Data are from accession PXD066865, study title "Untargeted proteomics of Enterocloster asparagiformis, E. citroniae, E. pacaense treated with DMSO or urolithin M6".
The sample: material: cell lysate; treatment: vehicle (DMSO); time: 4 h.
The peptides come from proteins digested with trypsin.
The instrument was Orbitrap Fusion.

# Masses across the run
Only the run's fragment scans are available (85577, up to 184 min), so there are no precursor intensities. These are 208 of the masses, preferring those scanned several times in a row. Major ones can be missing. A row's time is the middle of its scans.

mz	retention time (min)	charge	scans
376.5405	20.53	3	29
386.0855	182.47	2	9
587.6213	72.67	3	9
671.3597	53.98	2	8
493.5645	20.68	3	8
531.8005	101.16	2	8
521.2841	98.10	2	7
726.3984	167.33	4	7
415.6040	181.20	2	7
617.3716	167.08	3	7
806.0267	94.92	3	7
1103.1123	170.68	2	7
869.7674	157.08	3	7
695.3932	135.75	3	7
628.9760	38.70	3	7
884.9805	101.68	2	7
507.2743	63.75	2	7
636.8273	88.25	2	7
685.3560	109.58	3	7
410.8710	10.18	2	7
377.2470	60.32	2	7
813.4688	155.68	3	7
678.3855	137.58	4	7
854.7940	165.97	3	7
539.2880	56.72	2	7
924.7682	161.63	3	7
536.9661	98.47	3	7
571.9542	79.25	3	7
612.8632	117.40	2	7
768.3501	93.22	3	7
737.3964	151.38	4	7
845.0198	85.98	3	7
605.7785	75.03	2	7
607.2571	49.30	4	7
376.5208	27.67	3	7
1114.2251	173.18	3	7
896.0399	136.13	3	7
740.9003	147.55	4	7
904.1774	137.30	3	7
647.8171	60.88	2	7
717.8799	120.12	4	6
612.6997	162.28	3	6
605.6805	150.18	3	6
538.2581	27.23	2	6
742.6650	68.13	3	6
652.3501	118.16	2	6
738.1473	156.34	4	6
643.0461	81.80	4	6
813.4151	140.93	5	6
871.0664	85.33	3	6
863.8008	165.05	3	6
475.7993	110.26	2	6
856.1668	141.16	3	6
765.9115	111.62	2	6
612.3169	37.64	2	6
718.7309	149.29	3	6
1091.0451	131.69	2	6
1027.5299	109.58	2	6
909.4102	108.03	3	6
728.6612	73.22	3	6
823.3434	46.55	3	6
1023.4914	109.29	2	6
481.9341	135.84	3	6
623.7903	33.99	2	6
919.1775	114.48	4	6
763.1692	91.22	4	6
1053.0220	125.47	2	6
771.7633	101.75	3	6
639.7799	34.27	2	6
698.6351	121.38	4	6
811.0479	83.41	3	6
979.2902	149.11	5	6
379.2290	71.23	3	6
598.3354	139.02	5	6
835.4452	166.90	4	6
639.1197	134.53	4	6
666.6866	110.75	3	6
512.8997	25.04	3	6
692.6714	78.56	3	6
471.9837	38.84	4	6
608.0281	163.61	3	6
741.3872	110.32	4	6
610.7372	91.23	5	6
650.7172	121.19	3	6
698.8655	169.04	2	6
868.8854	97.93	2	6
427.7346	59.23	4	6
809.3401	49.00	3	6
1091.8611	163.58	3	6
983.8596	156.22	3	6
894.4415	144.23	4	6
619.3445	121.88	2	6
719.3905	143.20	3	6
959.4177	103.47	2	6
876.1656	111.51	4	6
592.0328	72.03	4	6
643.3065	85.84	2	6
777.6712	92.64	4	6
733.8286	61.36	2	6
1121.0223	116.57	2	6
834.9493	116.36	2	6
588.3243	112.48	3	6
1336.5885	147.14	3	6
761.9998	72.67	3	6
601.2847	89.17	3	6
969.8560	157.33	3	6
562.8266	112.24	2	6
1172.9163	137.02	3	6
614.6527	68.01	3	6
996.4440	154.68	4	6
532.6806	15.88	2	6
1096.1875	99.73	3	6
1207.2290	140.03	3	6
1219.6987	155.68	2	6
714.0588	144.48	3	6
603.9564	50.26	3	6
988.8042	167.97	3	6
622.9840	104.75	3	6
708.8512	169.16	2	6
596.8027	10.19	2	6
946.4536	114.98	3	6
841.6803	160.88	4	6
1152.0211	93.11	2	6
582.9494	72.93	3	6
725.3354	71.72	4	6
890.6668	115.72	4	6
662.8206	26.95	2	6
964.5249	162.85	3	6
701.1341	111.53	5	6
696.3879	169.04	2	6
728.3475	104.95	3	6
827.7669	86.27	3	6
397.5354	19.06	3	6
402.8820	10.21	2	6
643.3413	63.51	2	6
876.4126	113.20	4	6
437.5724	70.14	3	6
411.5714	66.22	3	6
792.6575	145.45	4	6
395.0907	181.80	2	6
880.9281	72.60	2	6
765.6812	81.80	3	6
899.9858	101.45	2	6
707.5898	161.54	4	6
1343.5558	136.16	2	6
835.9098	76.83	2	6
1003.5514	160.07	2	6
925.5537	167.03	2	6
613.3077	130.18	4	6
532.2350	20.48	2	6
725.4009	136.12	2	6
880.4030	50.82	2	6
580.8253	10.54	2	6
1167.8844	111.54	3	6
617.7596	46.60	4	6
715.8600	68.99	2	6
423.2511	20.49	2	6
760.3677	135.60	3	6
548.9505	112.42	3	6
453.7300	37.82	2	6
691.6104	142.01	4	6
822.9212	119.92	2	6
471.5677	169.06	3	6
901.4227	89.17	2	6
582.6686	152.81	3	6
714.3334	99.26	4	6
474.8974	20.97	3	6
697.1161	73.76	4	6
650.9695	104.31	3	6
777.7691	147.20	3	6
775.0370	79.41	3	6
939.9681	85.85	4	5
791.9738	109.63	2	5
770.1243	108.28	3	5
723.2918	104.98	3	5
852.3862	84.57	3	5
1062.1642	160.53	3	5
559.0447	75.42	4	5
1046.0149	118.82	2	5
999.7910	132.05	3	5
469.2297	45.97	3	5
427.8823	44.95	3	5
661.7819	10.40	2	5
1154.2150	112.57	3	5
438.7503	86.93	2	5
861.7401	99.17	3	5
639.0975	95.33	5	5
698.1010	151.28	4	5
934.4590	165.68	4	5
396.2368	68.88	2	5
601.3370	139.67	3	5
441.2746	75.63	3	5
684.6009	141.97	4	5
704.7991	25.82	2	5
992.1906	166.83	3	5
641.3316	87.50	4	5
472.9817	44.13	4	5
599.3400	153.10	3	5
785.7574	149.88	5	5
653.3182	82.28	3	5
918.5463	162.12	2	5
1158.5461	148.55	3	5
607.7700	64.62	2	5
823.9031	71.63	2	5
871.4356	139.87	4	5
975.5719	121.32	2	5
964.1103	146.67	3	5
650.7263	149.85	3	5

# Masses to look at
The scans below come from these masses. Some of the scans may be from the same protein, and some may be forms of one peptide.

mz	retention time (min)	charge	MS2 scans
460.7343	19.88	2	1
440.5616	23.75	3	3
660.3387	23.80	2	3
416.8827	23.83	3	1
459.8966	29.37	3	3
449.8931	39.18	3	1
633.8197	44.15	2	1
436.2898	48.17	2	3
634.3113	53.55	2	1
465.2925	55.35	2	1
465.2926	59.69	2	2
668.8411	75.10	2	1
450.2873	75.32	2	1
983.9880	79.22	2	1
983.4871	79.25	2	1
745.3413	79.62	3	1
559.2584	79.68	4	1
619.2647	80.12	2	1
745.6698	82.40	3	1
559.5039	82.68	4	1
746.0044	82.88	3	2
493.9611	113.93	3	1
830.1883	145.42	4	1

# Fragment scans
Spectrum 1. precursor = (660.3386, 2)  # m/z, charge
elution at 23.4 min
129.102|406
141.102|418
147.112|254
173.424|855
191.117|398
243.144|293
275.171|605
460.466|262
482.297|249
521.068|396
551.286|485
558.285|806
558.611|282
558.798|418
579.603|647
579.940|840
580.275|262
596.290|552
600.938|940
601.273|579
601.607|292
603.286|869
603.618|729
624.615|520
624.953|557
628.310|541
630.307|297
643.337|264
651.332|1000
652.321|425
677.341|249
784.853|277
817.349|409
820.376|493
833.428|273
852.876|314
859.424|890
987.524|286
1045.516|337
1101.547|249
Possible sequences:
1. AFNKTDRPDGAK, confident, 99%
Source protein: Small ribosomal subunit protein bS18 (rpsR, A0A3E2VCJ0, Enterocloster citroniae)
Interpreted peaks:
129.102|406 <y1-H2O>
141.102|418 <unassigned>
147.112|254 <y1>
173.424|855 <unassigned>
191.117|398 <a2>
243.144|293 <unassigned>
275.171|605 <y3>
460.466|262 <unassigned>
482.297|249 <unassigned>
521.068|396 <unassigned>
551.286|485 <y10(2+)>
558.285|806 <unassigned>
558.611|282 <unassigned>
558.798|418 <unassigned>
579.603|647 <unassigned>
579.940|840 <unassigned>
580.275|262 <unassigned>
596.290|552 <unassigned>
600.938|940 <unassigned>
601.273|579 <unassigned>
601.607|292 <unassigned>
603.286|869 <unassigned>
603.618|729 <unassigned>
624.615|520 <unassigned>
624.953|557 <unassigned>
628.310|541 <unassigned>
630.307|297 <unassigned>
643.337|264 <unassigned>
651.332|1000 <p-H2O(2+)>
652.321|425 <unassigned>
677.341|249 <unassigned>
784.853|277 <unassigned>
817.349|409 <unassigned>
820.376|493 <unassigned>
833.428|273 <b7>
852.876|314 <unassigned>
859.424|890 <y8>
987.524|286 <y9>
1045.516|337 <b9>
1101.547|249 <y10>

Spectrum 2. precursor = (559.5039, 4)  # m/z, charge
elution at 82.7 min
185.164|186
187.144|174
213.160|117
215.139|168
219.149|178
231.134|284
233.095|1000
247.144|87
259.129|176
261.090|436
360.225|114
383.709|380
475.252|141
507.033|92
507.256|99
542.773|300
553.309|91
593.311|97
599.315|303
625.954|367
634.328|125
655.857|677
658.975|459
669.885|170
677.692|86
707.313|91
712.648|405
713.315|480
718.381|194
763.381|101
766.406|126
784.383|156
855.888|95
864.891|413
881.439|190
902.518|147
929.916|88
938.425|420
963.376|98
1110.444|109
Possible sequences:
1. VC[+58.0055]VFC[+58.0055]GDKN[+0.9840]GTIDYKDVNK, likely, 80%
Source protein: Small ribosomal subunit protein bS18 (rpsR, A0A3E2VCJ0, Enterocloster citroniae), if the peptide is right
Interpreted peaks:
185.164|186 <unassigned>
187.144|174 <TI-CO internal>
213.160|117 <unassigned>
215.139|168 <TI internal>
219.149|178 <VF-CO internal>
231.134|284 <unassigned>
233.095|1000 <a2>
247.144|87 <VF internal>
259.129|176 <unassigned>
261.090|436 <b2>
360.225|114 <y3>
383.709|380 <y6(2+)>
475.252|141 <y4>
507.033|92 <unassigned>
507.256|99 <unassigned>
542.773|300 <unassigned>
553.309|91 <unassigned>
593.311|97 <unassigned>
599.315|303 <unassigned>
625.954|367 <y16(3+)>
634.328|125 <unassigned>
655.857|677 <unassigned>
658.975|459 <y17(3+)>
669.885|170 <unassigned>
677.692|86 <unassigned>
707.313|91 <unassigned>
712.648|405 <y18(3+)>
713.315|480 <unassigned>
718.381|194 <unassigned>
763.381|101 <unassigned>
766.406|126 <y6>
784.383|156 <y14(2+)>
855.888|95 <y15-H2O(2+)>
864.891|413 <y15(2+)>
881.439|190 <y7>
902.518|147 <unassigned>
929.916|88 <y16-NH3(2+)>
938.425|420 <y16(2+)>
963.376|98 <unassigned>
1110.444|109 <unassigned>

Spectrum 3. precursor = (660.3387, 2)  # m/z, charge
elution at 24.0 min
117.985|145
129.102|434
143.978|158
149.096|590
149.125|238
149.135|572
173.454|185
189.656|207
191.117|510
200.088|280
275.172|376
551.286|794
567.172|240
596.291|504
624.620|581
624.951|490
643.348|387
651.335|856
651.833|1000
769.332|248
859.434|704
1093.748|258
Same precursor as scan 1. Shared peaks include that scan's y3, y8 and y10(2+).
Possible sequences:
1. AFNKTDRPDGAK, probable, 90%
Source protein: Small ribosomal subunit protein bS18 (rpsR, A0A3E2VCJ0, Enterocloster citroniae)
Interpreted peaks:
117.985|145 <unassigned>
129.102|434 <y1-H2O>
143.978|158 <unassigned>
149.096|590 <unassigned>
149.125|238 <unassigned>
149.135|572 <unassigned>
173.454|185 <unassigned>
189.656|207 <unassigned>
191.117|510 <a2>
200.088|280 <unassigned>
275.172|376 <y3>
551.286|794 <y10(2+)>
567.172|240 <unassigned>
596.291|504 <unassigned>
624.620|581 <unassigned>
624.951|490 <unassigned>
643.348|387 <y6>
651.335|856 <p-H2O(2+)>
651.833|1000 <p-NH3(2+)>
769.332|248 <unassigned>
859.434|704 <y8>
1093.748|258 <unassigned>

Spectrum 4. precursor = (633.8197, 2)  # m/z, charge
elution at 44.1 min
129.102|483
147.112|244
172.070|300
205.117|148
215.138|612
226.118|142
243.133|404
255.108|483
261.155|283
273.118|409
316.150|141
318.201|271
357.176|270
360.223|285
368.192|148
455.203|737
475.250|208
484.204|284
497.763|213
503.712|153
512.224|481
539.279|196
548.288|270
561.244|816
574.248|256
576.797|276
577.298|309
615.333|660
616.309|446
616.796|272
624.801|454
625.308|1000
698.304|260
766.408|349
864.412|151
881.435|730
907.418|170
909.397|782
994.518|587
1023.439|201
Possible sequences:
1. NGTIDYKDVNK, confident, 99%
Source protein: Small ribosomal subunit protein bS18 (rpsR, A0A3E2VCJ0, Enterocloster citroniae)
Interpreted peaks:
129.102|483 <y1-H2O>
147.112|244 <y1>
172.070|300 <b2>
205.117|148 <unassigned>
215.138|612 <TI internal>
226.118|142 <unassigned>
243.133|404 <unassigned>
255.108|483 <b3-H2O>
261.155|283 <y2>
273.118|409 <b3>
316.150|141 <unassigned>
318.201|271 <unassigned>
357.176|270 <unassigned>
360.223|285 <y3>
368.192|148 <b4-H2O>
455.203|737 <unassigned>
475.250|208 <y4>
484.204|284 <b5-NH3>
497.763|213 <y8(2+)>
503.712|153 <unassigned>
512.224|481 <unassigned>
539.279|196 <y9-H2O(2+)>
548.288|270 <y9(2+)>
561.244|816 <unassigned>
574.248|256 <unassigned>
576.797|276 <y10(2+)>
577.298|309 <y10(2+) 13C>
615.333|660 <unassigned>
616.309|446 <unassigned>
616.796|272 <unassigned>
624.801|454 <unassigned>
625.308|1000 <p-NH3(2+)>
698.304|260 <unassigned>
766.408|349 <y6>
864.412|151 <y7-NH3>
881.435|730 <y7>
907.418|170 <b8>
909.397|782 <unassigned>
994.518|587 <y8>
1023.439|201 <unassigned>

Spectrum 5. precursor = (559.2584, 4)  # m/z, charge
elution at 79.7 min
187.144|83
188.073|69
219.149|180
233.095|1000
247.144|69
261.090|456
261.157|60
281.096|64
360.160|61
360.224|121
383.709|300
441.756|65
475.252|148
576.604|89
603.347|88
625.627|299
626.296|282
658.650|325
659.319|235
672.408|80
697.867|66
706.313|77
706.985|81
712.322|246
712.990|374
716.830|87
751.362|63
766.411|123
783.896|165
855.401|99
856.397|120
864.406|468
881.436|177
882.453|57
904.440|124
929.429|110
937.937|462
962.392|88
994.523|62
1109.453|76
Relative to scan 4, the neutral mass is about 967.38 Da heavier. The peaks in common include that scan's y2, y3, y4, y6, y7 and y8.
Possible sequences:
1. VC[+58.0055]VFC[+58.0055]GDKNGTIDYKDVNK, probable, 90%
Source protein: Small ribosomal subunit protein bS18 (rpsR, A0A3E2VCJ0, Enterocloster citroniae)
Interpreted peaks:
187.144|83 <unassigned>
188.073|69 <unassigned>
219.149|180 <VF-CO internal>
233.095|1000 <a2>
247.144|69 <VF internal>
261.090|456 <b2>
261.157|60 <y2>
281.096|64 <unassigned>
360.160|61 <b3>
360.224|121 <y3>
383.709|300 <y6(2+)>
441.756|65 <unassigned>
475.252|148 <y4>
576.604|89 <y15(3+)>
603.347|88 <y5>
625.627|299 <y16(3+)>
626.296|282 <unassigned>
658.650|325 <y17(3+)>
659.319|235 <unassigned>
672.408|80 <unassigned>
697.867|66 <y12(2+)>
706.313|77 <unassigned>
706.985|81 <unassigned>
712.322|246 <y18(3+)>
712.990|374 <unassigned>
716.830|87 <unassigned>
751.362|63 <unassigned>
766.411|123 <y6>
783.896|165 <y14(2+)>
855.401|99 <y15-H2O(2+)>
856.397|120 <unassigned>
864.406|468 <y15(2+)>
881.436|177 <y7>
882.453|57 <unassigned>
904.440|124 <unassigned>
929.429|110 <y16-NH3(2+)>
937.937|462 <y16(2+)>
962.392|88 <unassigned>
994.523|62 <y8>
1109.453|76 <unassigned>

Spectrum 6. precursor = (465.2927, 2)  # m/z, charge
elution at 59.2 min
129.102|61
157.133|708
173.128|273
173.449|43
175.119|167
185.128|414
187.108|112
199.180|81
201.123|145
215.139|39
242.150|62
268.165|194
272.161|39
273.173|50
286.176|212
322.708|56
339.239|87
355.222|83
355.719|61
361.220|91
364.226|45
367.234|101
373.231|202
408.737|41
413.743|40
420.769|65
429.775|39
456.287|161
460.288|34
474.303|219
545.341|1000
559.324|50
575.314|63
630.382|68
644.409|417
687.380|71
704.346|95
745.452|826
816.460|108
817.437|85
Possible sequences:
1. ALTVAIK(cm)R, likely, 75%
Source protein: Small ribosomal subunit protein bS18 (rpsR, A0A3E2VCJ0, Enterocloster citroniae), if the peptide is right
Interpreted peaks:
129.102|61 <unassigned>
157.133|708 <a2>
173.128|273 <TV-CO internal>
173.449|43 <unassigned>
175.119|167 <y1>
185.128|414 <b2>
187.108|112 <unassigned>
199.180|81 <unassigned>
201.123|145 <TV internal>
215.139|39 <LT internal>
242.150|62 <unassigned>
268.165|194 <b3-H2O>
272.161|39 <TVA internal>
273.173|50 <y4(2+)>
286.176|212 <b3>
322.708|56 <y5(2+)>
339.239|87 <unassigned>
355.222|83 <unassigned>
355.719|61 <unassigned>
361.220|91 <y2>
364.226|45 <y6-H2O(2+)>
367.234|101 <b4-H2O>
373.231|202 <y6(2+)>
408.737|41 <unassigned>
413.743|40 <unassigned>
420.769|65 <y7-H2O(2+)>
429.775|39 <y7(2+)>
456.287|161 <unassigned>
460.288|34 <unassigned>
474.303|219 <y3>
545.341|1000 <y4>
559.324|50 <unassigned>
575.314|63 <unassigned>
630.382|68 <unassigned>
644.409|417 <y5>
687.380|71 <unassigned>
704.346|95 <unassigned>
745.452|826 <y6>
816.460|108 <unassigned>
817.437|85 <unassigned>

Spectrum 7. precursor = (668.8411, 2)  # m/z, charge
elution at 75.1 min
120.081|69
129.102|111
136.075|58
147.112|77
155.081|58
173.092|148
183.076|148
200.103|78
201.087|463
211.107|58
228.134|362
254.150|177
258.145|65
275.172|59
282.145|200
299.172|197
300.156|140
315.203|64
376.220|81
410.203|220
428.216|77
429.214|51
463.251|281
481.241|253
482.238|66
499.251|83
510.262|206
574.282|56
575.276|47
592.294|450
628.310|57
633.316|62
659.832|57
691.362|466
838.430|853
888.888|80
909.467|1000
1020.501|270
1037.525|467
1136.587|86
Possible sequences:
1. EAVQAFVESTQK, confident, 99%
Source protein: Argininosuccinate synthase (argG, C0D5U4, [Clostridium] asparagiforme)
Interpreted peaks:
120.081|69 <F immonium>
129.102|111 <y1-H2O>
136.075|58 <unassigned>
147.112|77 <y1>
155.081|58 <unassigned>
173.092|148 <a2>
183.076|148 <b2-H2O>
200.103|78 <QA internal>
201.087|463 <b2>
211.107|58 <unassigned>
228.134|362 <VQ internal>
254.150|177 <unassigned>
258.145|65 <y2-NH3>
275.172|59 <y2>
282.145|200 <b3-H2O>
299.172|197 <AVQ internal>
300.156|140 <b3>
315.203|64 <unassigned>
376.220|81 <y3>
410.203|220 <b4-H2O>
428.216|77 <b4>
429.214|51 <unassigned>
463.251|281 <y4>
481.241|253 <b5-H2O>
482.238|66 <unassigned>
499.251|83 <b5>
510.262|206 <y9-H2O(2+)>
574.282|56 <y5-H2O>
575.276|47 <unassigned>
592.294|450 <y5>
628.310|57 <b6-H2O>
633.316|62 <unassigned>
659.832|57 <p-H2O(2+)>
691.362|466 <y6>
838.430|853 <y7>
888.888|80 <unassigned>
909.467|1000 <y8>
1020.501|270 <y9-NH3>
1037.525|467 <y9>
1136.587|86 <y10>

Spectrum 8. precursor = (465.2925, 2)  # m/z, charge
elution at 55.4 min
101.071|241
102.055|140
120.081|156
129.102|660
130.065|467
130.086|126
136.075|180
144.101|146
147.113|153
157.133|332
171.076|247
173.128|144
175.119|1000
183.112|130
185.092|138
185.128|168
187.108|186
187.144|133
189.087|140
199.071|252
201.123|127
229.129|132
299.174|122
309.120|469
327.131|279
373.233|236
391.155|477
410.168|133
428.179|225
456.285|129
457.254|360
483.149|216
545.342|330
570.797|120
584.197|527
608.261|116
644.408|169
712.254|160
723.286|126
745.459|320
Possible sequences:
1. ALTVAIK(cm)R, likely, 70%
Source protein: Small ribosomal subunit protein bS18 (rpsR, A0A3E2VCJ0, Enterocloster citroniae), if the peptide is right
Interpreted peaks:
101.071|241 <unassigned>
102.055|140 <unassigned>
120.081|156 <unassigned>
129.102|660 <unassigned>
130.065|467 <unassigned>
130.086|126 <unassigned>
136.075|180 <unassigned>
144.101|146 <unassigned>
147.113|153 <unassigned>
157.133|332 <a2>
171.076|247 <unassigned>
173.128|144 <unassigned>
175.119|1000 <y1>
183.112|130 <unassigned>
185.092|138 <unassigned>
185.128|168 <b2>
187.108|186 <unassigned>
187.144|133 <unassigned>
189.087|140 <unassigned>
199.071|252 <unassigned>
201.123|127 <unassigned>
229.129|132 <unassigned>
299.174|122 <unassigned>
309.120|469 <unassigned>
327.131|279 <unassigned>
373.233|236 <y6(2+)>
391.155|477 <unassigned>
410.168|133 <unassigned>
428.179|225 <unassigned>
456.285|129 <b5>
457.254|360 <unassigned>
483.149|216 <unassigned>
545.342|330 <y4>
570.797|120 <unassigned>
584.197|527 <unassigned>
608.261|116 <unassigned>
644.408|169 <y5>
712.254|160 <unassigned>
723.286|126 <unassigned>
745.459|320 <y6>

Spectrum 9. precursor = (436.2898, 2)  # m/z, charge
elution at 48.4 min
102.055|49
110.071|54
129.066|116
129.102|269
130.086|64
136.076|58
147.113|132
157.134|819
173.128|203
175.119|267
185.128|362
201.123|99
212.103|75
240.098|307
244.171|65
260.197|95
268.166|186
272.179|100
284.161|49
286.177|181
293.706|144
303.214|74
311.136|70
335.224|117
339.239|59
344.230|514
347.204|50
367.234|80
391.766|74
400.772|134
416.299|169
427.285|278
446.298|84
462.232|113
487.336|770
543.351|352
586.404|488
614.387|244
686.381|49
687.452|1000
Possible sequences:
1. ALTVAIKR, confident, 99%
Source protein: Small ribosomal subunit protein bS18 (rpsR, A0A3E2VCJ0, Enterocloster citroniae)
Interpreted peaks:
102.055|49 <unassigned>
110.071|54 <unassigned>
129.066|116 <unassigned>
129.102|269 <unassigned>
130.086|64 <unassigned>
136.076|58 <unassigned>
147.113|132 <unassigned>
157.134|819 <a2>
173.128|203 <TV-CO internal>
175.119|267 <y1>
185.128|362 <b2>
201.123|99 <TV internal>
212.103|75 <unassigned>
240.098|307 <unassigned>
244.171|65 <y4(2+)>
260.197|95 <unassigned>
268.166|186 <b3-H2O>
272.179|100 <unassigned>
284.161|49 <unassigned>
286.177|181 <b3>
293.706|144 <y5(2+)>
303.214|74 <y2>
311.136|70 <unassigned>
335.224|117 <y6-H2O(2+)>
339.239|59 <unassigned>
344.230|514 <y6(2+)>
347.204|50 <unassigned>
367.234|80 <b4-H2O>
391.766|74 <y7-H2O(2+)>
400.772|134 <y7(2+)>
416.299|169 <y3>
427.285|278 <p-H2O(2+)>
446.298|84 <unassigned>
462.232|113 <unassigned>
487.336|770 <y4>
543.351|352 <unassigned>
586.404|488 <y5>
614.387|244 <unassigned>
686.381|49 <unassigned>
687.452|1000 <y6>

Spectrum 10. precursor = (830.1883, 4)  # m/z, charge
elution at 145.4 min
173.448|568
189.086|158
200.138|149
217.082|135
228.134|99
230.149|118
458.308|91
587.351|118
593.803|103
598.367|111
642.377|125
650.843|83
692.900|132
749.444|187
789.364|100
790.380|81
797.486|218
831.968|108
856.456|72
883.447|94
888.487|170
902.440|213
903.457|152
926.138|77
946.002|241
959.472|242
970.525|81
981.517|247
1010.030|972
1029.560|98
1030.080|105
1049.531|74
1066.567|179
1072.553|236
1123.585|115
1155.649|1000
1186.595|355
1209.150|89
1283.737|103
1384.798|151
Possible sequences:
1. SEDTDKILGLNIGADDYITKPFNPLELVAR, confident, 99%
Source protein: Stage 0 sporulation protein A homolog (CLOSTASPAR_00703, C0CUL1, [Clostridium] asparagiforme)
Interpreted peaks:
173.448|568 <unassigned>
189.086|158 <a2>
200.138|149 <LN-CO internal>
217.082|135 <b2>
228.134|99 <LN internal>
230.149|118 <TK internal>
458.308|91 <y4>
587.351|118 <y5>
593.803|103 <b11(2+)>
598.367|111 <unassigned>
642.377|125 <y11(2+)>
650.843|83 <unassigned>
692.900|132 <y12(2+)>
749.444|187 <y13(2+)>
789.364|100 <b7>
790.380|81 <unassigned>
797.486|218 <y7>
831.968|108 <unassigned>
856.456|72 <unassigned>
883.447|94 <unassigned>
888.487|170 <y15(2+)>
902.440|213 <b8>
903.457|152 <unassigned>
926.138|77 <unassigned>
946.002|241 <y16(2+)>
959.472|242 <b9>
970.525|81 <unassigned>
981.517|247 <y17(2+)>
1010.030|972 <y18(2+)>
1029.560|98 <unassigned>
1030.080|105 <unassigned>
1049.531|74 <unassigned>
1066.567|179 <y19(2+)>
1072.553|236 <b10>
1123.585|115 <y20(2+)>
1155.649|1000 <y10>
1186.595|355 <b11>
1209.150|89 <unassigned>
1283.737|103 <y11>
1384.798|151 <y12>

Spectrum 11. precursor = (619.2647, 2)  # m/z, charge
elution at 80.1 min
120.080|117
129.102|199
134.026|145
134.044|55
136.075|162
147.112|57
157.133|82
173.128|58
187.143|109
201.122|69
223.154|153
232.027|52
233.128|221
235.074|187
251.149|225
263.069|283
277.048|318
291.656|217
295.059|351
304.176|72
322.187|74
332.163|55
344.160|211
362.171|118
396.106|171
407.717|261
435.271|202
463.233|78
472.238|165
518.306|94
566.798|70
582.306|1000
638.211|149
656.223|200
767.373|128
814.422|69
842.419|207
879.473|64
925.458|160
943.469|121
Possible sequences:
1. HIALM[+15.9949]PYTC[+58.0055]D, probable, 90%
Source protein: Small ribosomal subunit protein bS18 (rpsR, A0A3E2VCJ0, Enterocloster citroniae)
Interpreted peaks:
120.080|117 <unassigned>
129.102|199 <unassigned>
134.026|145 <unassigned>
134.044|55 <y1>
136.075|162 <Y immonium>
147.112|57 <unassigned>
157.133|82 <unassigned>
173.128|58 <unassigned>
187.143|109 <unassigned>
201.122|69 <unassigned>
223.154|153 <a2>
232.027|52 <unassigned>
233.128|221 <unassigned>
235.074|187 <TC[+58.0055]-CO internal>
251.149|225 <b2>
263.069|283 <TC[+58.0055] internal>
277.048|318 <y2-H2O>
291.656|217 <b5(2+)>
295.059|351 <y2>
304.176|72 <b3-H2O>
322.187|74 <b3>
332.163|55 <ALM[+15.9949] internal>
344.160|211 <PYT-H2O internal>
362.171|118 <PYT internal>
396.106|171 <y3>
407.717|261 <unassigned>
435.271|202 <b4>
463.233|78 <b8-H2O(2+)>
472.238|165 <b8(2+)>
518.306|94 <b5-CH4SO>
566.798|70 <unassigned>
582.306|1000 <b5>
638.211|149 <y5-H2O>
656.223|200 <y5>
767.373|128 <unassigned>
814.422|69 <a7>
842.419|207 <b7>
879.473|64 <b8-CH4SO>
925.458|160 <b8-H2O>
943.469|121 <b8>

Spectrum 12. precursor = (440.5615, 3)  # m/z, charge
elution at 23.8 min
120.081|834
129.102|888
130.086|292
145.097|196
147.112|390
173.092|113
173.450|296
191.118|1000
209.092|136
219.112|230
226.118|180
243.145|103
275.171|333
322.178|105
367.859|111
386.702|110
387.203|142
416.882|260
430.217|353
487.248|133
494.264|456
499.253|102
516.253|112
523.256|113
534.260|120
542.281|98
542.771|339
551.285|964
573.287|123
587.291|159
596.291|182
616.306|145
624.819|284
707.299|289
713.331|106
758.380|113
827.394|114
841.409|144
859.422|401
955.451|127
The same neutral mass as scan 1, at another charge and at about the same time. The peaks in common include scan 1's y1, y3, y8 and y10(2+).
Possible sequences:
1. AFNKTDRPDGAK, confident, 99%
Source protein: Small ribosomal subunit protein bS18 (rpsR, A0A3E2VCJ0, Enterocloster citroniae)
Interpreted peaks:
120.081|834 <F immonium>
129.102|888 <y1-H2O>
130.086|292 <y1-NH3>
145.097|196 <unassigned>
147.112|390 <y1>
173.092|113 <unassigned>
173.450|296 <unassigned>
191.118|1000 <a2>
209.092|136 <unassigned>
219.112|230 <b2>
226.118|180 <unassigned>
243.145|103 <NK internal>
275.171|333 <y3>
322.178|105 <y6(2+)>
367.859|111 <y10(3+)>
386.702|110 <unassigned>
387.203|142 <unassigned>
416.882|260 <y11(3+)>
430.217|353 <y8(2+)>
487.248|133 <y5>
494.264|456 <y9(2+)>
499.253|102 <unassigned>
516.253|112 <unassigned>
523.256|113 <b9(2+)>
534.260|120 <unassigned>
542.281|98 <y10-H2O(2+)>
542.771|339 <unassigned>
551.285|964 <y10(2+)>
573.287|123 <unassigned>
587.291|159 <unassigned>
596.291|182 <unassigned>
616.306|145 <y11-NH3(2+)>
624.819|284 <y11(2+)>
707.299|289 <unassigned>
713.331|106 <unassigned>
758.380|113 <y7>
827.394|114 <unassigned>
841.409|144 <y8-H2O>
859.422|401 <y8>
955.451|127 <unassigned>

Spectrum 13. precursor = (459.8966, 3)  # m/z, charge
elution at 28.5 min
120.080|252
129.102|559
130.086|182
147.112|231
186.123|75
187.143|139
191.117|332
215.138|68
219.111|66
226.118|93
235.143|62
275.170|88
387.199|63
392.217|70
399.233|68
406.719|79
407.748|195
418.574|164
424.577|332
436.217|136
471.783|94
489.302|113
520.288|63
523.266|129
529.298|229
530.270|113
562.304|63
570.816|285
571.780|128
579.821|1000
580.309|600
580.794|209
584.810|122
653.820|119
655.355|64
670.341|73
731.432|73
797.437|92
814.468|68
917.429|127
Possible sequences: unidentified

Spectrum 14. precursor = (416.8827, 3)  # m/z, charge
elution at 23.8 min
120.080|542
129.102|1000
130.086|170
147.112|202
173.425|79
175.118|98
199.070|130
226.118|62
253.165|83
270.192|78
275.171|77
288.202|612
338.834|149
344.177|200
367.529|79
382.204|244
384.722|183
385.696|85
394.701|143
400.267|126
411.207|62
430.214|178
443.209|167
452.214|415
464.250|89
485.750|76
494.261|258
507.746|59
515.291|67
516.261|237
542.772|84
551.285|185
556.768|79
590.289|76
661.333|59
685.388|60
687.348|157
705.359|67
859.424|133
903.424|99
Relative to scan 1, this peptide measures about 71.04 Da lighter. Shared peaks include scan 1's y1, y3, y8 and y10(2+).
Possible sequences:
1. FNKTDRPDGAK, confident, 99%
Source protein: Small ribosomal subunit protein bS18 (rpsR, A0A3E2VCJ0, Enterocloster citroniae)
Interpreted peaks:
120.080|542 <F immonium>
129.102|1000 <y1-H2O>
130.086|170 <y1-NH3>
147.112|202 <y1>
173.425|79 <unassigned>
175.118|98 <unassigned>
199.070|130 <unassigned>
226.118|62 <unassigned>
253.165|83 <unassigned>
270.192|78 <unassigned>
275.171|77 <y3>
288.202|612 <unassigned>
338.834|149 <unassigned>
344.177|200 <unassigned>
367.529|79 <unassigned>
382.204|244 <unassigned>
384.722|183 <unassigned>
385.696|85 <unassigned>
394.701|143 <unassigned>
400.267|126 <unassigned>
411.207|62 <p-NH3(3+)>
430.214|178 <y8(2+)>
443.209|167 <unassigned>
452.214|415 <unassigned>
464.250|89 <unassigned>
485.750|76 <y9-NH3(2+)>
494.261|258 <y9(2+)>
507.746|59 <unassigned>
515.291|67 <unassigned>
516.261|237 <unassigned>
542.772|84 <unassigned>
551.285|185 <y10(2+)>
556.768|79 <unassigned>
590.289|76 <unassigned>
661.333|59 <unassigned>
685.388|60 <unassigned>
687.348|157 <unassigned>
705.359|67 <unassigned>
859.424|133 <y8>
903.424|99 <unassigned>

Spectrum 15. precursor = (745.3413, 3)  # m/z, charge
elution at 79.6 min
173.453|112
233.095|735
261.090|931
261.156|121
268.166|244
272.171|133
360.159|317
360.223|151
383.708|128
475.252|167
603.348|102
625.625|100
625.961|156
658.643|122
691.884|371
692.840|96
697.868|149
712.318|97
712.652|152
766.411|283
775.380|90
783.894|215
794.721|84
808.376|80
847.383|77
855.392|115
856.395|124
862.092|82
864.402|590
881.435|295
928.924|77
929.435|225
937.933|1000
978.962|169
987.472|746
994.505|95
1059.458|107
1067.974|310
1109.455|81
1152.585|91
Same neutral mass as scan 5, in a different charge state and at about the same time. Shared peaks include scan 5's y8, y12(2+), y14(2+), y15(2+), y16(2+), y16(3+), y17(3+) and y18(3+).
Possible sequences:
1. VC[+58.0055]VFC[+58.0055]GDKNGTIDYKDVNK, probable, 90%
Source protein: Small ribosomal subunit protein bS18 (rpsR, A0A3E2VCJ0, Enterocloster citroniae)
Interpreted peaks:
173.453|112 <unassigned>
233.095|735 <a2>
261.090|931 <b2>
261.156|121 <y2>
268.166|244 <unassigned>
272.171|133 <unassigned>
360.159|317 <b3>
360.223|151 <y3>
383.708|128 <y6(2+)>
475.252|167 <y4>
603.348|102 <y5>
625.625|100 <y16(3+)>
625.961|156 <y16(3+) 13C>
658.643|122 <y17(3+)>
691.884|371 <unassigned>
692.840|96 <unassigned>
697.868|149 <y12(2+)>
712.318|97 <y18(3+)>
712.652|152 <y18(3+) 13C>
766.411|283 <y6>
775.380|90 <y14-NH3(2+)>
783.894|215 <y14(2+)>
794.721|84 <unassigned>
808.376|80 <unassigned>
847.383|77 <unassigned>
855.392|115 <y15-H2O(2+)>
856.395|124 <unassigned>
862.092|82 <unassigned>
864.402|590 <y15(2+)>
881.435|295 <y7>
928.924|77 <y16-H2O(2+)>
929.435|225 <unassigned>
937.933|1000 <y16(2+)>
978.962|169 <y17-NH3(2+)>
987.472|746 <y17(2+)>
994.505|95 <y8>
1059.458|107 <y18-NH3(2+)>
1067.974|310 <y18(2+)>
1109.455|81 <unassigned>
1152.585|91 <y10>

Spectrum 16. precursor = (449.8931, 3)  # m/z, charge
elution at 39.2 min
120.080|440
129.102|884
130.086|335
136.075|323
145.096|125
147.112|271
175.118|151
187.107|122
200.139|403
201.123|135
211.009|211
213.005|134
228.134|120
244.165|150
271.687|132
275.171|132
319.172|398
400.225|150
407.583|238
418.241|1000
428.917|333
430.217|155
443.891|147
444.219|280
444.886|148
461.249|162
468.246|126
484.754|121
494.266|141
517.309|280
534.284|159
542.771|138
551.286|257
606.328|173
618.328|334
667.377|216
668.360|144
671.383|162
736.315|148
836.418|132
Possible sequences:
1. (fo)-AFNKTDRPDGAK, unlikely, 35%
Source protein: Small ribosomal subunit protein bS18 (rpsR, A0A3E2VCJ0, Enterocloster citroniae), if the peptide is right
Interpreted peaks:
120.080|440 <F immonium>
129.102|884 <y1-H2O>
130.086|335 <y1-NH3>
136.075|323 <unassigned>
145.096|125 <unassigned>
147.112|271 <y1>
175.118|151 <unassigned>
187.107|122 <unassigned>
200.139|403 <y2-H2O>
201.123|135 <y2-NH3>
211.009|211 <unassigned>
213.005|134 <unassigned>
228.134|120 <unassigned>
244.165|150 <unassigned>
271.687|132 <unassigned>
275.171|132 <y3>
319.172|398 <unassigned>
400.225|150 <unassigned>
407.583|238 <unassigned>
418.241|1000 <unassigned>
428.917|333 <unassigned>
430.217|155 <y8(2+)>
443.891|147 <p-H2O(3+)>
444.219|280 <p-NH3(3+)>
444.886|148 <unassigned>
461.249|162 <unassigned>
468.246|126 <unassigned>
484.754|121 <unassigned>
494.266|141 <y9(2+)>
517.309|280 <unassigned>
534.284|159 <unassigned>
542.771|138 <y10-NH3(2+)>
551.286|257 <y10(2+)>
606.328|173 <unassigned>
618.328|334 <unassigned>
667.377|216 <unassigned>
668.360|144 <unassigned>
671.383|162 <unassigned>
736.315|148 <unassigned>
836.418|132 <unassigned>

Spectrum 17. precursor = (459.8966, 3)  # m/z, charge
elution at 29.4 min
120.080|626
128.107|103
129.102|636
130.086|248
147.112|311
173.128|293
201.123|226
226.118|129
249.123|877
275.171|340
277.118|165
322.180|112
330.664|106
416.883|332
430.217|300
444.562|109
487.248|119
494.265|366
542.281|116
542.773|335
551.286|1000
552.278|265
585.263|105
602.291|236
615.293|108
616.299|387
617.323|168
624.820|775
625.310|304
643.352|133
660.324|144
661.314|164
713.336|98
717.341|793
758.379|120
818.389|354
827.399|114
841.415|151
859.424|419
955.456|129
Possible sequences: no confident match

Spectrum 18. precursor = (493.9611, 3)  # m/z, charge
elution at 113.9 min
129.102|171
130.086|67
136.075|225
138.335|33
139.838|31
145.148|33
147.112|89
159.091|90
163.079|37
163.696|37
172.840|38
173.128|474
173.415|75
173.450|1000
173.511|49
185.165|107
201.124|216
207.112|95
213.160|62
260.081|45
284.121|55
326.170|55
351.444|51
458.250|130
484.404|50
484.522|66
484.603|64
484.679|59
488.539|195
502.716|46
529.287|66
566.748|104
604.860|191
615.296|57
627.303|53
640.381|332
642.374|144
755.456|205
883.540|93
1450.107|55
Possible sequences:
1. SLAPDLKIIAPWR, confident, 99%
Source protein: Argininosuccinate synthase (argG, C0D5U4, [Clostridium] asparagiforme)
Interpreted peaks:
129.102|171 <unassigned>
130.086|67 <unassigned>
136.075|225 <unassigned>
138.335|33 <unassigned>
139.838|31 <unassigned>
145.148|33 <unassigned>
147.112|89 <unassigned>
159.091|90 <W immonium>
163.079|37 <unassigned>
163.696|37 <unassigned>
172.840|38 <unassigned>
173.128|474 <a2>
173.415|75 <unassigned>
173.450|1000 <unassigned>
173.511|49 <unassigned>
185.165|107 <unassigned>
201.124|216 <b2>
207.112|95 <unassigned>
213.160|62 <unassigned>
260.081|45 <unassigned>
284.121|55 <APD internal>
326.170|55 <PDL internal>
351.444|51 <unassigned>
458.250|130 <y3>
484.404|50 <unassigned>
484.522|66 <unassigned>
484.603|64 <unassigned>
484.679|59 <unassigned>
488.539|195 <unassigned>
502.716|46 <unassigned>
529.287|66 <y4>
566.748|104 <unassigned>
604.860|191 <y10(2+)>
615.296|57 <unassigned>
627.303|53 <unassigned>
640.381|332 <y11(2+)>
642.374|144 <y5>
755.456|205 <y6>
883.540|93 <y7>
1450.107|55 <unassigned>

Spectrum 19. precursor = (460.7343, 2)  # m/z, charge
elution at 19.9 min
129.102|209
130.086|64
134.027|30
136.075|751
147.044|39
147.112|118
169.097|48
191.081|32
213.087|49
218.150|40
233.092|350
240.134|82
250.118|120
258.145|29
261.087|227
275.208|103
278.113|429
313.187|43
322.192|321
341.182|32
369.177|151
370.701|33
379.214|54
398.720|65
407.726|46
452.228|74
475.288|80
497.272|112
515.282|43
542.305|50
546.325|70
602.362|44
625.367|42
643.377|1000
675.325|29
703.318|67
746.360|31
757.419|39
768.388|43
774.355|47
Possible sequences:
1. RITGNC[+58.0055]AK, probable, 90%
Source protein: Small ribosomal subunit protein bS18 (rpsR, A0A3E2VCJ0, Enterocloster citroniae)
Interpreted peaks:
129.102|209 <y1-H2O>
130.086|64 <y1-NH3>
134.027|30 <unassigned>
136.075|751 <unassigned>
147.044|39 <unassigned>
147.112|118 <y1>
169.097|48 <unassigned>
191.081|32 <unassigned>
213.087|49 <unassigned>
218.150|40 <y2>
233.092|350 <unassigned>
240.134|82 <unassigned>
250.118|120 <unassigned>
258.145|29 <unassigned>
261.087|227 <unassigned>
275.208|103 <unassigned>
278.113|429 <unassigned>
313.187|43 <unassigned>
322.192|321 <unassigned>
341.182|32 <unassigned>
369.177|151 <unassigned>
370.701|33 <unassigned>
379.214|54 <unassigned>
398.720|65 <unassigned>
407.726|46 <unassigned>
452.228|74 <unassigned>
475.288|80 <unassigned>
497.272|112 <unassigned>
515.282|43 <unassigned>
542.305|50 <b5>
546.325|70 <unassigned>
602.362|44 <unassigned>
625.367|42 <unassigned>
643.377|1000 <unassigned>
675.325|29 <a6>
703.318|67 <b6>
746.360|31 <a7>
757.419|39 <unassigned>
768.388|43 <unassigned>
774.355|47 <b7>
Looks chimeric with: YNPAAEKK/2 at m/z 460.75, with y2 275.21, b2 278.11, y4 475.29, y5 546.33, y6 643.38, y7 757.42

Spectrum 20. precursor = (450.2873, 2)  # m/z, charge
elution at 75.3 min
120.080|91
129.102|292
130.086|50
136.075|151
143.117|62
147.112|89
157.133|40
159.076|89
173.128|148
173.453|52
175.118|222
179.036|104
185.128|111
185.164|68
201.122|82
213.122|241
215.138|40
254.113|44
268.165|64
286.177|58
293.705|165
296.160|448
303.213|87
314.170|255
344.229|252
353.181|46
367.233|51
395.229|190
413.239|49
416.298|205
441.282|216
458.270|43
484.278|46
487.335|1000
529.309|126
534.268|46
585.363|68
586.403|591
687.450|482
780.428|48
Against scan 9, this peptide measures about 28.00 Da heavier. Recurring here: that scan's y1, y2, y3, y4, y5, y5(2+), y6 and y6(2+). Shifted by that mass: that scan's b2 to 213.12, b3 to 314.17.
Possible sequences:
1. (fo)-ALTVAIKR, probable, 90%
Source protein: Small ribosomal subunit protein bS18 (rpsR, A0A3E2VCJ0, Enterocloster citroniae)
Interpreted peaks:
120.080|91 <unassigned>
129.102|292 <unassigned>
130.086|50 <unassigned>
136.075|151 <unassigned>
143.117|62 <unassigned>
147.112|89 <unassigned>
157.133|40 <unassigned>
159.076|89 <unassigned>
173.128|148 <TV-CO internal>
173.453|52 <unassigned>
175.118|222 <y1>
179.036|104 <unassigned>
185.128|111 <a2>
185.164|68 <unassigned>
201.122|82 <TV internal>
213.122|241 <b2>
215.138|40 <LT internal>
254.113|44 <unassigned>
268.165|64 <unassigned>
286.177|58 <a3>
293.705|165 <y5(2+)>
296.160|448 <b3-H2O>
303.213|87 <y2>
314.170|255 <b3>
344.229|252 <y6(2+)>
353.181|46 <unassigned>
367.233|51 <unassigned>
395.229|190 <b4-H2O>
413.239|49 <b4>
416.298|205 <y3>
441.282|216 <p-H2O(2+)>
458.270|43 <unassigned>
484.278|46 <b5>
487.335|1000 <y4>
529.309|126 <unassigned>
534.268|46 <unassigned>
585.363|68 <unassigned>
586.403|591 <y5>
687.450|482 <y6>
780.428|48 <unassigned>

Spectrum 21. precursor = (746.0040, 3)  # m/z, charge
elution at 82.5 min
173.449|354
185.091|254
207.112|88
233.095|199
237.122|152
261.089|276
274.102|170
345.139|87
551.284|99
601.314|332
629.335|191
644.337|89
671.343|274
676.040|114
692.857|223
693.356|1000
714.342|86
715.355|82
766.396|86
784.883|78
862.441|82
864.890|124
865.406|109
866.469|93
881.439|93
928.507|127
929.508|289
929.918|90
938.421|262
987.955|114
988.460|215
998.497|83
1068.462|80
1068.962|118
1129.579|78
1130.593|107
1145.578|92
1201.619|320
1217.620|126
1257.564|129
Possible sequences:
1. VC[+58.0055]VFC[+58.0055]GDKN[+0.9840]GTIDYKDVNK as its M+1 isotope, possible, 50%
Source protein: Small ribosomal subunit protein bS18 (rpsR, A0A3E2VCJ0, Enterocloster citroniae), if the peptide is right
Interpreted peaks:
173.449|354 <unassigned>
185.091|254 <unassigned>
207.112|88 <unassigned>
233.095|199 <a2>
237.122|152 <unassigned>
261.089|276 <b2>
274.102|170 <unassigned>
345.139|87 <unassigned>
551.284|99 <unassigned>
601.314|332 <unassigned>
629.335|191 <unassigned>
644.337|89 <unassigned>
671.343|274 <unassigned>
676.040|114 <unassigned>
692.857|223 <unassigned>
693.356|1000 <unassigned>
714.342|86 <unassigned>
715.355|82 <unassigned>
766.396|86 <unassigned>
784.883|78 <unassigned>
862.441|82 <unassigned>
864.890|124 <y15(2+)>
865.406|109 <unassigned>
866.469|93 <unassigned>
881.439|93 <y7>
928.507|127 <unassigned>
929.508|289 <unassigned>
929.918|90 <unassigned>
938.421|262 <y16(2+)>
987.955|114 <y17(2+)>
988.460|215 <y17(2+) 13C>
998.497|83 <unassigned>
1068.462|80 <y18(2+)>
1068.962|118 <y18(2+) 13C>
1129.579|78 <unassigned>
1130.593|107 <unassigned>
1145.578|92 <unassigned>
1201.619|320 <unassigned>
1217.620|126 <unassigned>
1257.564|129 <unassigned>

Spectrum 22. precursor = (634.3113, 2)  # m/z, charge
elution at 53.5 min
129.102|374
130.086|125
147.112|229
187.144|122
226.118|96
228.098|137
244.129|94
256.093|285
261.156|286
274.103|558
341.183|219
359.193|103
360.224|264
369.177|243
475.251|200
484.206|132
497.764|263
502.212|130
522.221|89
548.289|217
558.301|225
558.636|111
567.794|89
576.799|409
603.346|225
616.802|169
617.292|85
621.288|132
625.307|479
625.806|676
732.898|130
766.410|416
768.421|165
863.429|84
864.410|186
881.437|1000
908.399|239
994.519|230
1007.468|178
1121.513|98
Relative to scan 4, the neutral mass is about 0.98 Da heavier. Shared peaks include scan 4's y3, y4, y6, y7, y8, y8(2+), y9(2+) and y10(2+). Shifted by that mass: that scan's b3 to 274.10, b8 to 908.40.
Possible sequences:
1. N(deam)GTIDYKDVNK, confident, 99%
Source protein: Small ribosomal subunit protein bS18 (rpsR, A0A3E2VCJ0, Enterocloster citroniae)
Interpreted peaks:
129.102|374 <y1-H2O>
130.086|125 <y1-NH3>
147.112|229 <y1>
187.144|122 <unassigned>
226.118|96 <unassigned>
228.098|137 <unassigned>
244.129|94 <y2-NH3>
256.093|285 <b3-H2O>
261.156|286 <y2>
274.103|558 <b3>
341.183|219 <unassigned>
359.193|103 <unassigned>
360.224|264 <y3>
369.177|243 <b4-H2O>
475.251|200 <y4>
484.206|132 <b5-H2O>
497.764|263 <y8(2+)>
502.212|130 <b5>
522.221|89 <DYKD internal>
548.289|217 <y9(2+)>
558.301|225 <unassigned>
558.636|111 <unassigned>
567.794|89 <y10-H2O(2+)>
576.799|409 <y10(2+)>
603.346|225 <y5>
616.802|169 <unassigned>
617.292|85 <unassigned>
621.288|132 <unassigned>
625.307|479 <p-H2O(2+)>
625.806|676 <p-H2O(2+) 13C>
732.898|130 <unassigned>
766.410|416 <y6>
768.421|165 <unassigned>
863.429|84 <y7-H2O>
864.410|186 <y7-NH3>
881.437|1000 <y7>
908.399|239 <b8>
994.519|230 <y8>
1007.468|178 <b9>
1121.513|98 <b10>

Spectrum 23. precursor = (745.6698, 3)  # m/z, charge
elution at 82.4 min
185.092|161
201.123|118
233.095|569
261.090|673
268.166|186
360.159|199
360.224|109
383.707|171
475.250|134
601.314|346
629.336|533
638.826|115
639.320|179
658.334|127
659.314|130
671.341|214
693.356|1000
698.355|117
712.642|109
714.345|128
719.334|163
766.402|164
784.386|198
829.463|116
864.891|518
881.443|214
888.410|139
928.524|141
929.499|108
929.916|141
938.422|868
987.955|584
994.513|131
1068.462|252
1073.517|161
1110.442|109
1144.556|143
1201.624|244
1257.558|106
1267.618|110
Compared with scan 5, this peptide measures about 0.98 Da heavier. The peaks in common include scan 5's b2, b3, y3, y4, y6, y6(2+), y7 and y8. Shifted by that mass, divided by the ion's charge: scan 5's y12(2+) to 698.36, y14(2+) to 784.39, y15(2+) to 864.89, y16(2+) to 938.42, y18(3+) to 712.64.
Possible sequences:
1. VC[+58.0055]VFC[+58.0055]GDKN[+0.9840]GTIDYKDVNK, probable, 85%
Source protein: Small ribosomal subunit protein bS18 (rpsR, A0A3E2VCJ0, Enterocloster citroniae)
Interpreted peaks:
185.092|161 <unassigned>
201.123|118 <unassigned>
233.095|569 <a2>
261.090|673 <b2>
268.166|186 <unassigned>
360.159|199 <b3>
360.224|109 <y3>
383.707|171 <y6(2+)>
475.250|134 <y4>
601.314|346 <unassigned>
629.336|533 <unassigned>
638.826|115 <unassigned>
639.320|179 <unassigned>
658.334|127 <unassigned>
659.314|130 <unassigned>
671.341|214 <unassigned>
693.356|1000 <unassigned>
698.355|117 <y12(2+)>
712.642|109 <y18(3+)>
714.345|128 <unassigned>
719.334|163 <unassigned>
766.402|164 <y6>
784.386|198 <y14(2+)>
829.463|116 <unassigned>
864.891|518 <y15(2+)>
881.443|214 <y7>
888.410|139 <unassigned>
928.524|141 <unassigned>
929.499|108 <unassigned>
929.916|141 <y16-NH3(2+)>
938.422|868 <y16(2+)>
987.955|584 <y17(2+)>
994.513|131 <y8>
1068.462|252 <y18(2+)>
1073.517|161 <unassigned>
1110.442|109 <unassigned>
1144.556|143 <unassigned>
1201.624|244 <unassigned>
1257.558|106 <unassigned>
1267.618|110 <y11>

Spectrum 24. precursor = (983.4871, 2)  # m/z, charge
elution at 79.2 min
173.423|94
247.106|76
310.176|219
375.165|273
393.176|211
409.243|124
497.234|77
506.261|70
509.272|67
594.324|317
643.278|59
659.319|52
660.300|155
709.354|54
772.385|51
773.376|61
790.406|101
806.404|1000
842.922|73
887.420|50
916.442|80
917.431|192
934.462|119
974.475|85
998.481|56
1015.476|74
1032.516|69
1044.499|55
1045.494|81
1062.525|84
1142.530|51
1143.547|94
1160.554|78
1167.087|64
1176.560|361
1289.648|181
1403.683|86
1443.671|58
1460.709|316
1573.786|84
Possible sequences:
1. YTQLGNLNQQPDGQVYK, confident, 99%
Source protein: Stage 0 sporulation protein A homolog (CLOSTASPAR_00703, C0CUL1, [Clostridium] asparagiforme)
Interpreted peaks:
173.423|94 <unassigned>
247.106|76 <b2-H2O>
310.176|219 <y2>
375.165|273 <b3-H2O>
393.176|211 <b3>
409.243|124 <y3>
497.234|77 <PDGQV internal>
506.261|70 <b4>
509.272|67 <unassigned>
594.324|317 <y5>
643.278|59 <unassigned>
659.319|52 <b6-H2O>
660.300|155 <b6-NH3>
709.354|54 <y6>
772.385|51 <unassigned>
773.376|61 <b7-NH3>
790.406|101 <b7>
806.404|1000 <y7>
842.922|73 <y15-NH3(2+)>
887.420|50 <b8-NH3>
916.442|80 <y8-H2O>
917.431|192 <y8-NH3>
934.462|119 <y8>
974.475|85 <p-H2O(2+)>
998.481|56 <unassigned>
1015.476|74 <b9-NH3>
1032.516|69 <b9>
1044.499|55 <y9-H2O>
1045.494|81 <y9-NH3>
1062.525|84 <y9>
1142.530|51 <unassigned>
1143.547|94 <b10-NH3>
1160.554|78 <b10>
1167.087|64 <unassigned>
1176.560|361 <y10>
1289.648|181 <y11>
1403.683|86 <y12>
1443.671|58 <y13-NH3>
1460.709|316 <y13>
1573.786|84 <y14>

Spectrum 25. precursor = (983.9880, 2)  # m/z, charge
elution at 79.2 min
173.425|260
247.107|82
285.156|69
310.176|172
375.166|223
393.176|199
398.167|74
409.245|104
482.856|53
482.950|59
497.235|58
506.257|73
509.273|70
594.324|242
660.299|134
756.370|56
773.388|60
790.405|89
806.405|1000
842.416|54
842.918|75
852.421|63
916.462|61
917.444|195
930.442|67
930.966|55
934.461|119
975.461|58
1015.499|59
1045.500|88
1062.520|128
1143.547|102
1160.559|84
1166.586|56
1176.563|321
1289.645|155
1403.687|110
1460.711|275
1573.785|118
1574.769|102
Possible sequences:
1. YTQLGNLNQQPDGQVYK as its M+1 isotope, confident, 99%
Source protein: Stage 0 sporulation protein A homolog (CLOSTASPAR_00703, C0CUL1, [Clostridium] asparagiforme)
Interpreted peaks:
173.425|260 <unassigned>
247.107|82 <b2-H2O>
285.156|69 <LGN internal>
310.176|172 <y2>
375.166|223 <b3-H2O>
393.176|199 <b3>
398.167|74 <QPDG internal>
409.245|104 <y3>
482.856|53 <unassigned>
482.950|59 <unassigned>
497.235|58 <PDGQV internal>
506.257|73 <b4>
509.273|70 <unassigned>
594.324|242 <y5>
660.299|134 <b6-NH3>
756.370|56 <unassigned>
773.388|60 <b7-NH3>
790.405|89 <b7>
806.405|1000 <y7>
842.416|54 <unassigned>
842.918|75 <y15-NH3(2+)>
852.421|63 <unassigned>
916.462|61 <unassigned>
917.444|195 <unassigned>
930.442|67 <unassigned>
930.966|55 <unassigned>
934.461|119 <y8>
975.461|58 <unassigned>
1015.499|59 <unassigned>
1045.500|88 <y9-NH3>
1062.520|128 <y9>
1143.547|102 <b10-NH3>
1160.559|84 <b10>
1166.586|56 <unassigned>
1176.563|321 <y10>
1289.645|155 <y11>
1403.687|110 <y12>
1460.711|275 <y13>
1573.785|118 <y14>
1574.769|102 <unassigned>

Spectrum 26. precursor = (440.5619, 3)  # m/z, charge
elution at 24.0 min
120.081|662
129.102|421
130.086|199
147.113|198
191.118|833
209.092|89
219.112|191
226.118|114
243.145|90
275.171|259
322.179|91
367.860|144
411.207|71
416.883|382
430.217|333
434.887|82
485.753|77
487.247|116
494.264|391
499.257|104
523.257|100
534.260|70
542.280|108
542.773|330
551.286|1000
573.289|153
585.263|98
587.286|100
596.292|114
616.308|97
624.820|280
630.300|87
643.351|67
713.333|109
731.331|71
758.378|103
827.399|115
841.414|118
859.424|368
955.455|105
The same neutral mass as scan 3, at another charge and at about the same time. The peaks in common include that scan's y3, y6, y8 and y10(2+).
Possible sequences:
1. AFNKTDRPDGAK, confident, 99%
Source protein: Small ribosomal subunit protein bS18 (rpsR, A0A3E2VCJ0, Enterocloster citroniae)
Interpreted peaks:
120.081|662 <F immonium>
129.102|421 <y1-H2O>
130.086|199 <y1-NH3>
147.113|198 <y1>
191.118|833 <a2>
209.092|89 <unassigned>
219.112|191 <b2>
226.118|114 <unassigned>
243.145|90 <NK internal>
275.171|259 <y3>
322.179|91 <y6(2+)>
367.860|144 <y10(3+)>
411.207|71 <unassigned>
416.883|382 <y11(3+)>
430.217|333 <y8(2+)>
434.887|82 <p-NH3(3+)>
485.753|77 <y9-NH3(2+)>
487.247|116 <y5>
494.264|391 <y9(2+)>
499.257|104 <unassigned>
523.257|100 <b9(2+)>
534.260|70 <unassigned>
542.280|108 <y10-H2O(2+)>
542.773|330 <y10-NH3(2+)>
551.286|1000 <y10(2+)>
573.289|153 <unassigned>
585.263|98 <unassigned>
587.286|100 <b11(2+)>
596.292|114 <unassigned>
616.308|97 <y11-NH3(2+)>
624.820|280 <y11(2+)>
630.300|87 <unassigned>
643.351|67 <y6>
713.333|109 <unassigned>
731.331|71 <unassigned>
758.378|103 <y7>
827.399|115 <unassigned>
841.414|118 <y8-H2O>
859.424|368 <y8>
955.455|105 <unassigned>

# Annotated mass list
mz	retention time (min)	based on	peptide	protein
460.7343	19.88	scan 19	RITGNC[+58.0055]AK	rpsR
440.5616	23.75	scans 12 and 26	AFNKTDRPDGAK	rpsR
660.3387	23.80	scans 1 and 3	AFNKTDRPDGAK	rpsR
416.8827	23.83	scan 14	FNKTDRPDGAK	rpsR
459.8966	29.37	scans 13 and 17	unlabelled	-
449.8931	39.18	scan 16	(fo)-AFNKTDRPDGAK (only a guess)	rpsR, if the peptide is right
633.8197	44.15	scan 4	NGTIDYKDVNK	rpsR
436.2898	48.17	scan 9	ALTVAIKR	rpsR
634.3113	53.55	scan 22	N(deam)GTIDYKDVNK	rpsR
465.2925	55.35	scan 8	ALTVAIK(cm)R (uncertain)	rpsR, if the peptide is right
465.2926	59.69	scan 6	ALTVAIK(cm)R (uncertain)	rpsR, if the peptide is right
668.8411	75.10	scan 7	EAVQAFVESTQK	argG
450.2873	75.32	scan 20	(fo)-ALTVAIKR	rpsR
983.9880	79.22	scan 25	YTQLGNLNQQPDGQVYK as its M+1 isotope	Stage 0 sporulation protein A homolog (C0CUL1)
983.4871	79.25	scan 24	YTQLGNLNQQPDGQVYK	Stage 0 sporulation protein A homolog (C0CUL1)
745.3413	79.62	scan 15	VC[+58.0055]VFC[+58.0055]GDKNGTIDYKDVNK	rpsR
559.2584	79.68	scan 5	VC[+58.0055]VFC[+58.0055]GDKNGTIDYKDVNK	rpsR
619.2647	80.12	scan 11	HIALM[+15.9949]PYTC[+58.0055]D	rpsR
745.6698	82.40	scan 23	VC[+58.0055]VFC[+58.0055]GDKN[+0.9840]GTIDYKDVNK	rpsR
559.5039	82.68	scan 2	VC[+58.0055]VFC[+58.0055]GDKN[+0.9840]GTIDYKDVNK (uncertain)	rpsR, if the peptide is right
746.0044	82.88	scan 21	VC[+58.0055]VFC[+58.0055]GDKN[+0.9840]GTIDYKDVNK as its M+1 isotope (uncertain)	rpsR, if the peptide is right
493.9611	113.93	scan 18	SLAPDLKIIAPWR	argG
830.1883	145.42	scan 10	SEDTDKILGLNIGADDYITKPFNPLELVAR	Stage 0 sporulation protein A homolog (C0CUL1)

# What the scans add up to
- Scans 1, 3, 4, 5, 9, 11, 12, 14, 15, 19, 20, 22, 23 and 26: 7 peptides of Small ribosomal subunit protein bS18 (rpsR, A0A3E2VCJ0, Enterocloster citroniae). These scans cover residues 2-13, 26-44, 59-66, 70-77 and 80-89 of its 89 residues. Scans 2, 6, 8, 16 and 21 may belong here too.
- Scans 7 and 18: 2 peptides of Argininosuccinate synthase (argG, C0D5U4, [Clostridium] asparagiforme). These scans cover residues 154-166 and 347-358 of its 440 residues.
- Scans 10, 24 and 25: 2 peptides of Stage 0 sporulation protein A homolog (CLOSTASPAR_00703, C0CUL1, [Clostridium] asparagiforme). These scans cover residues 82-111 and 119-135 of its 231 residues.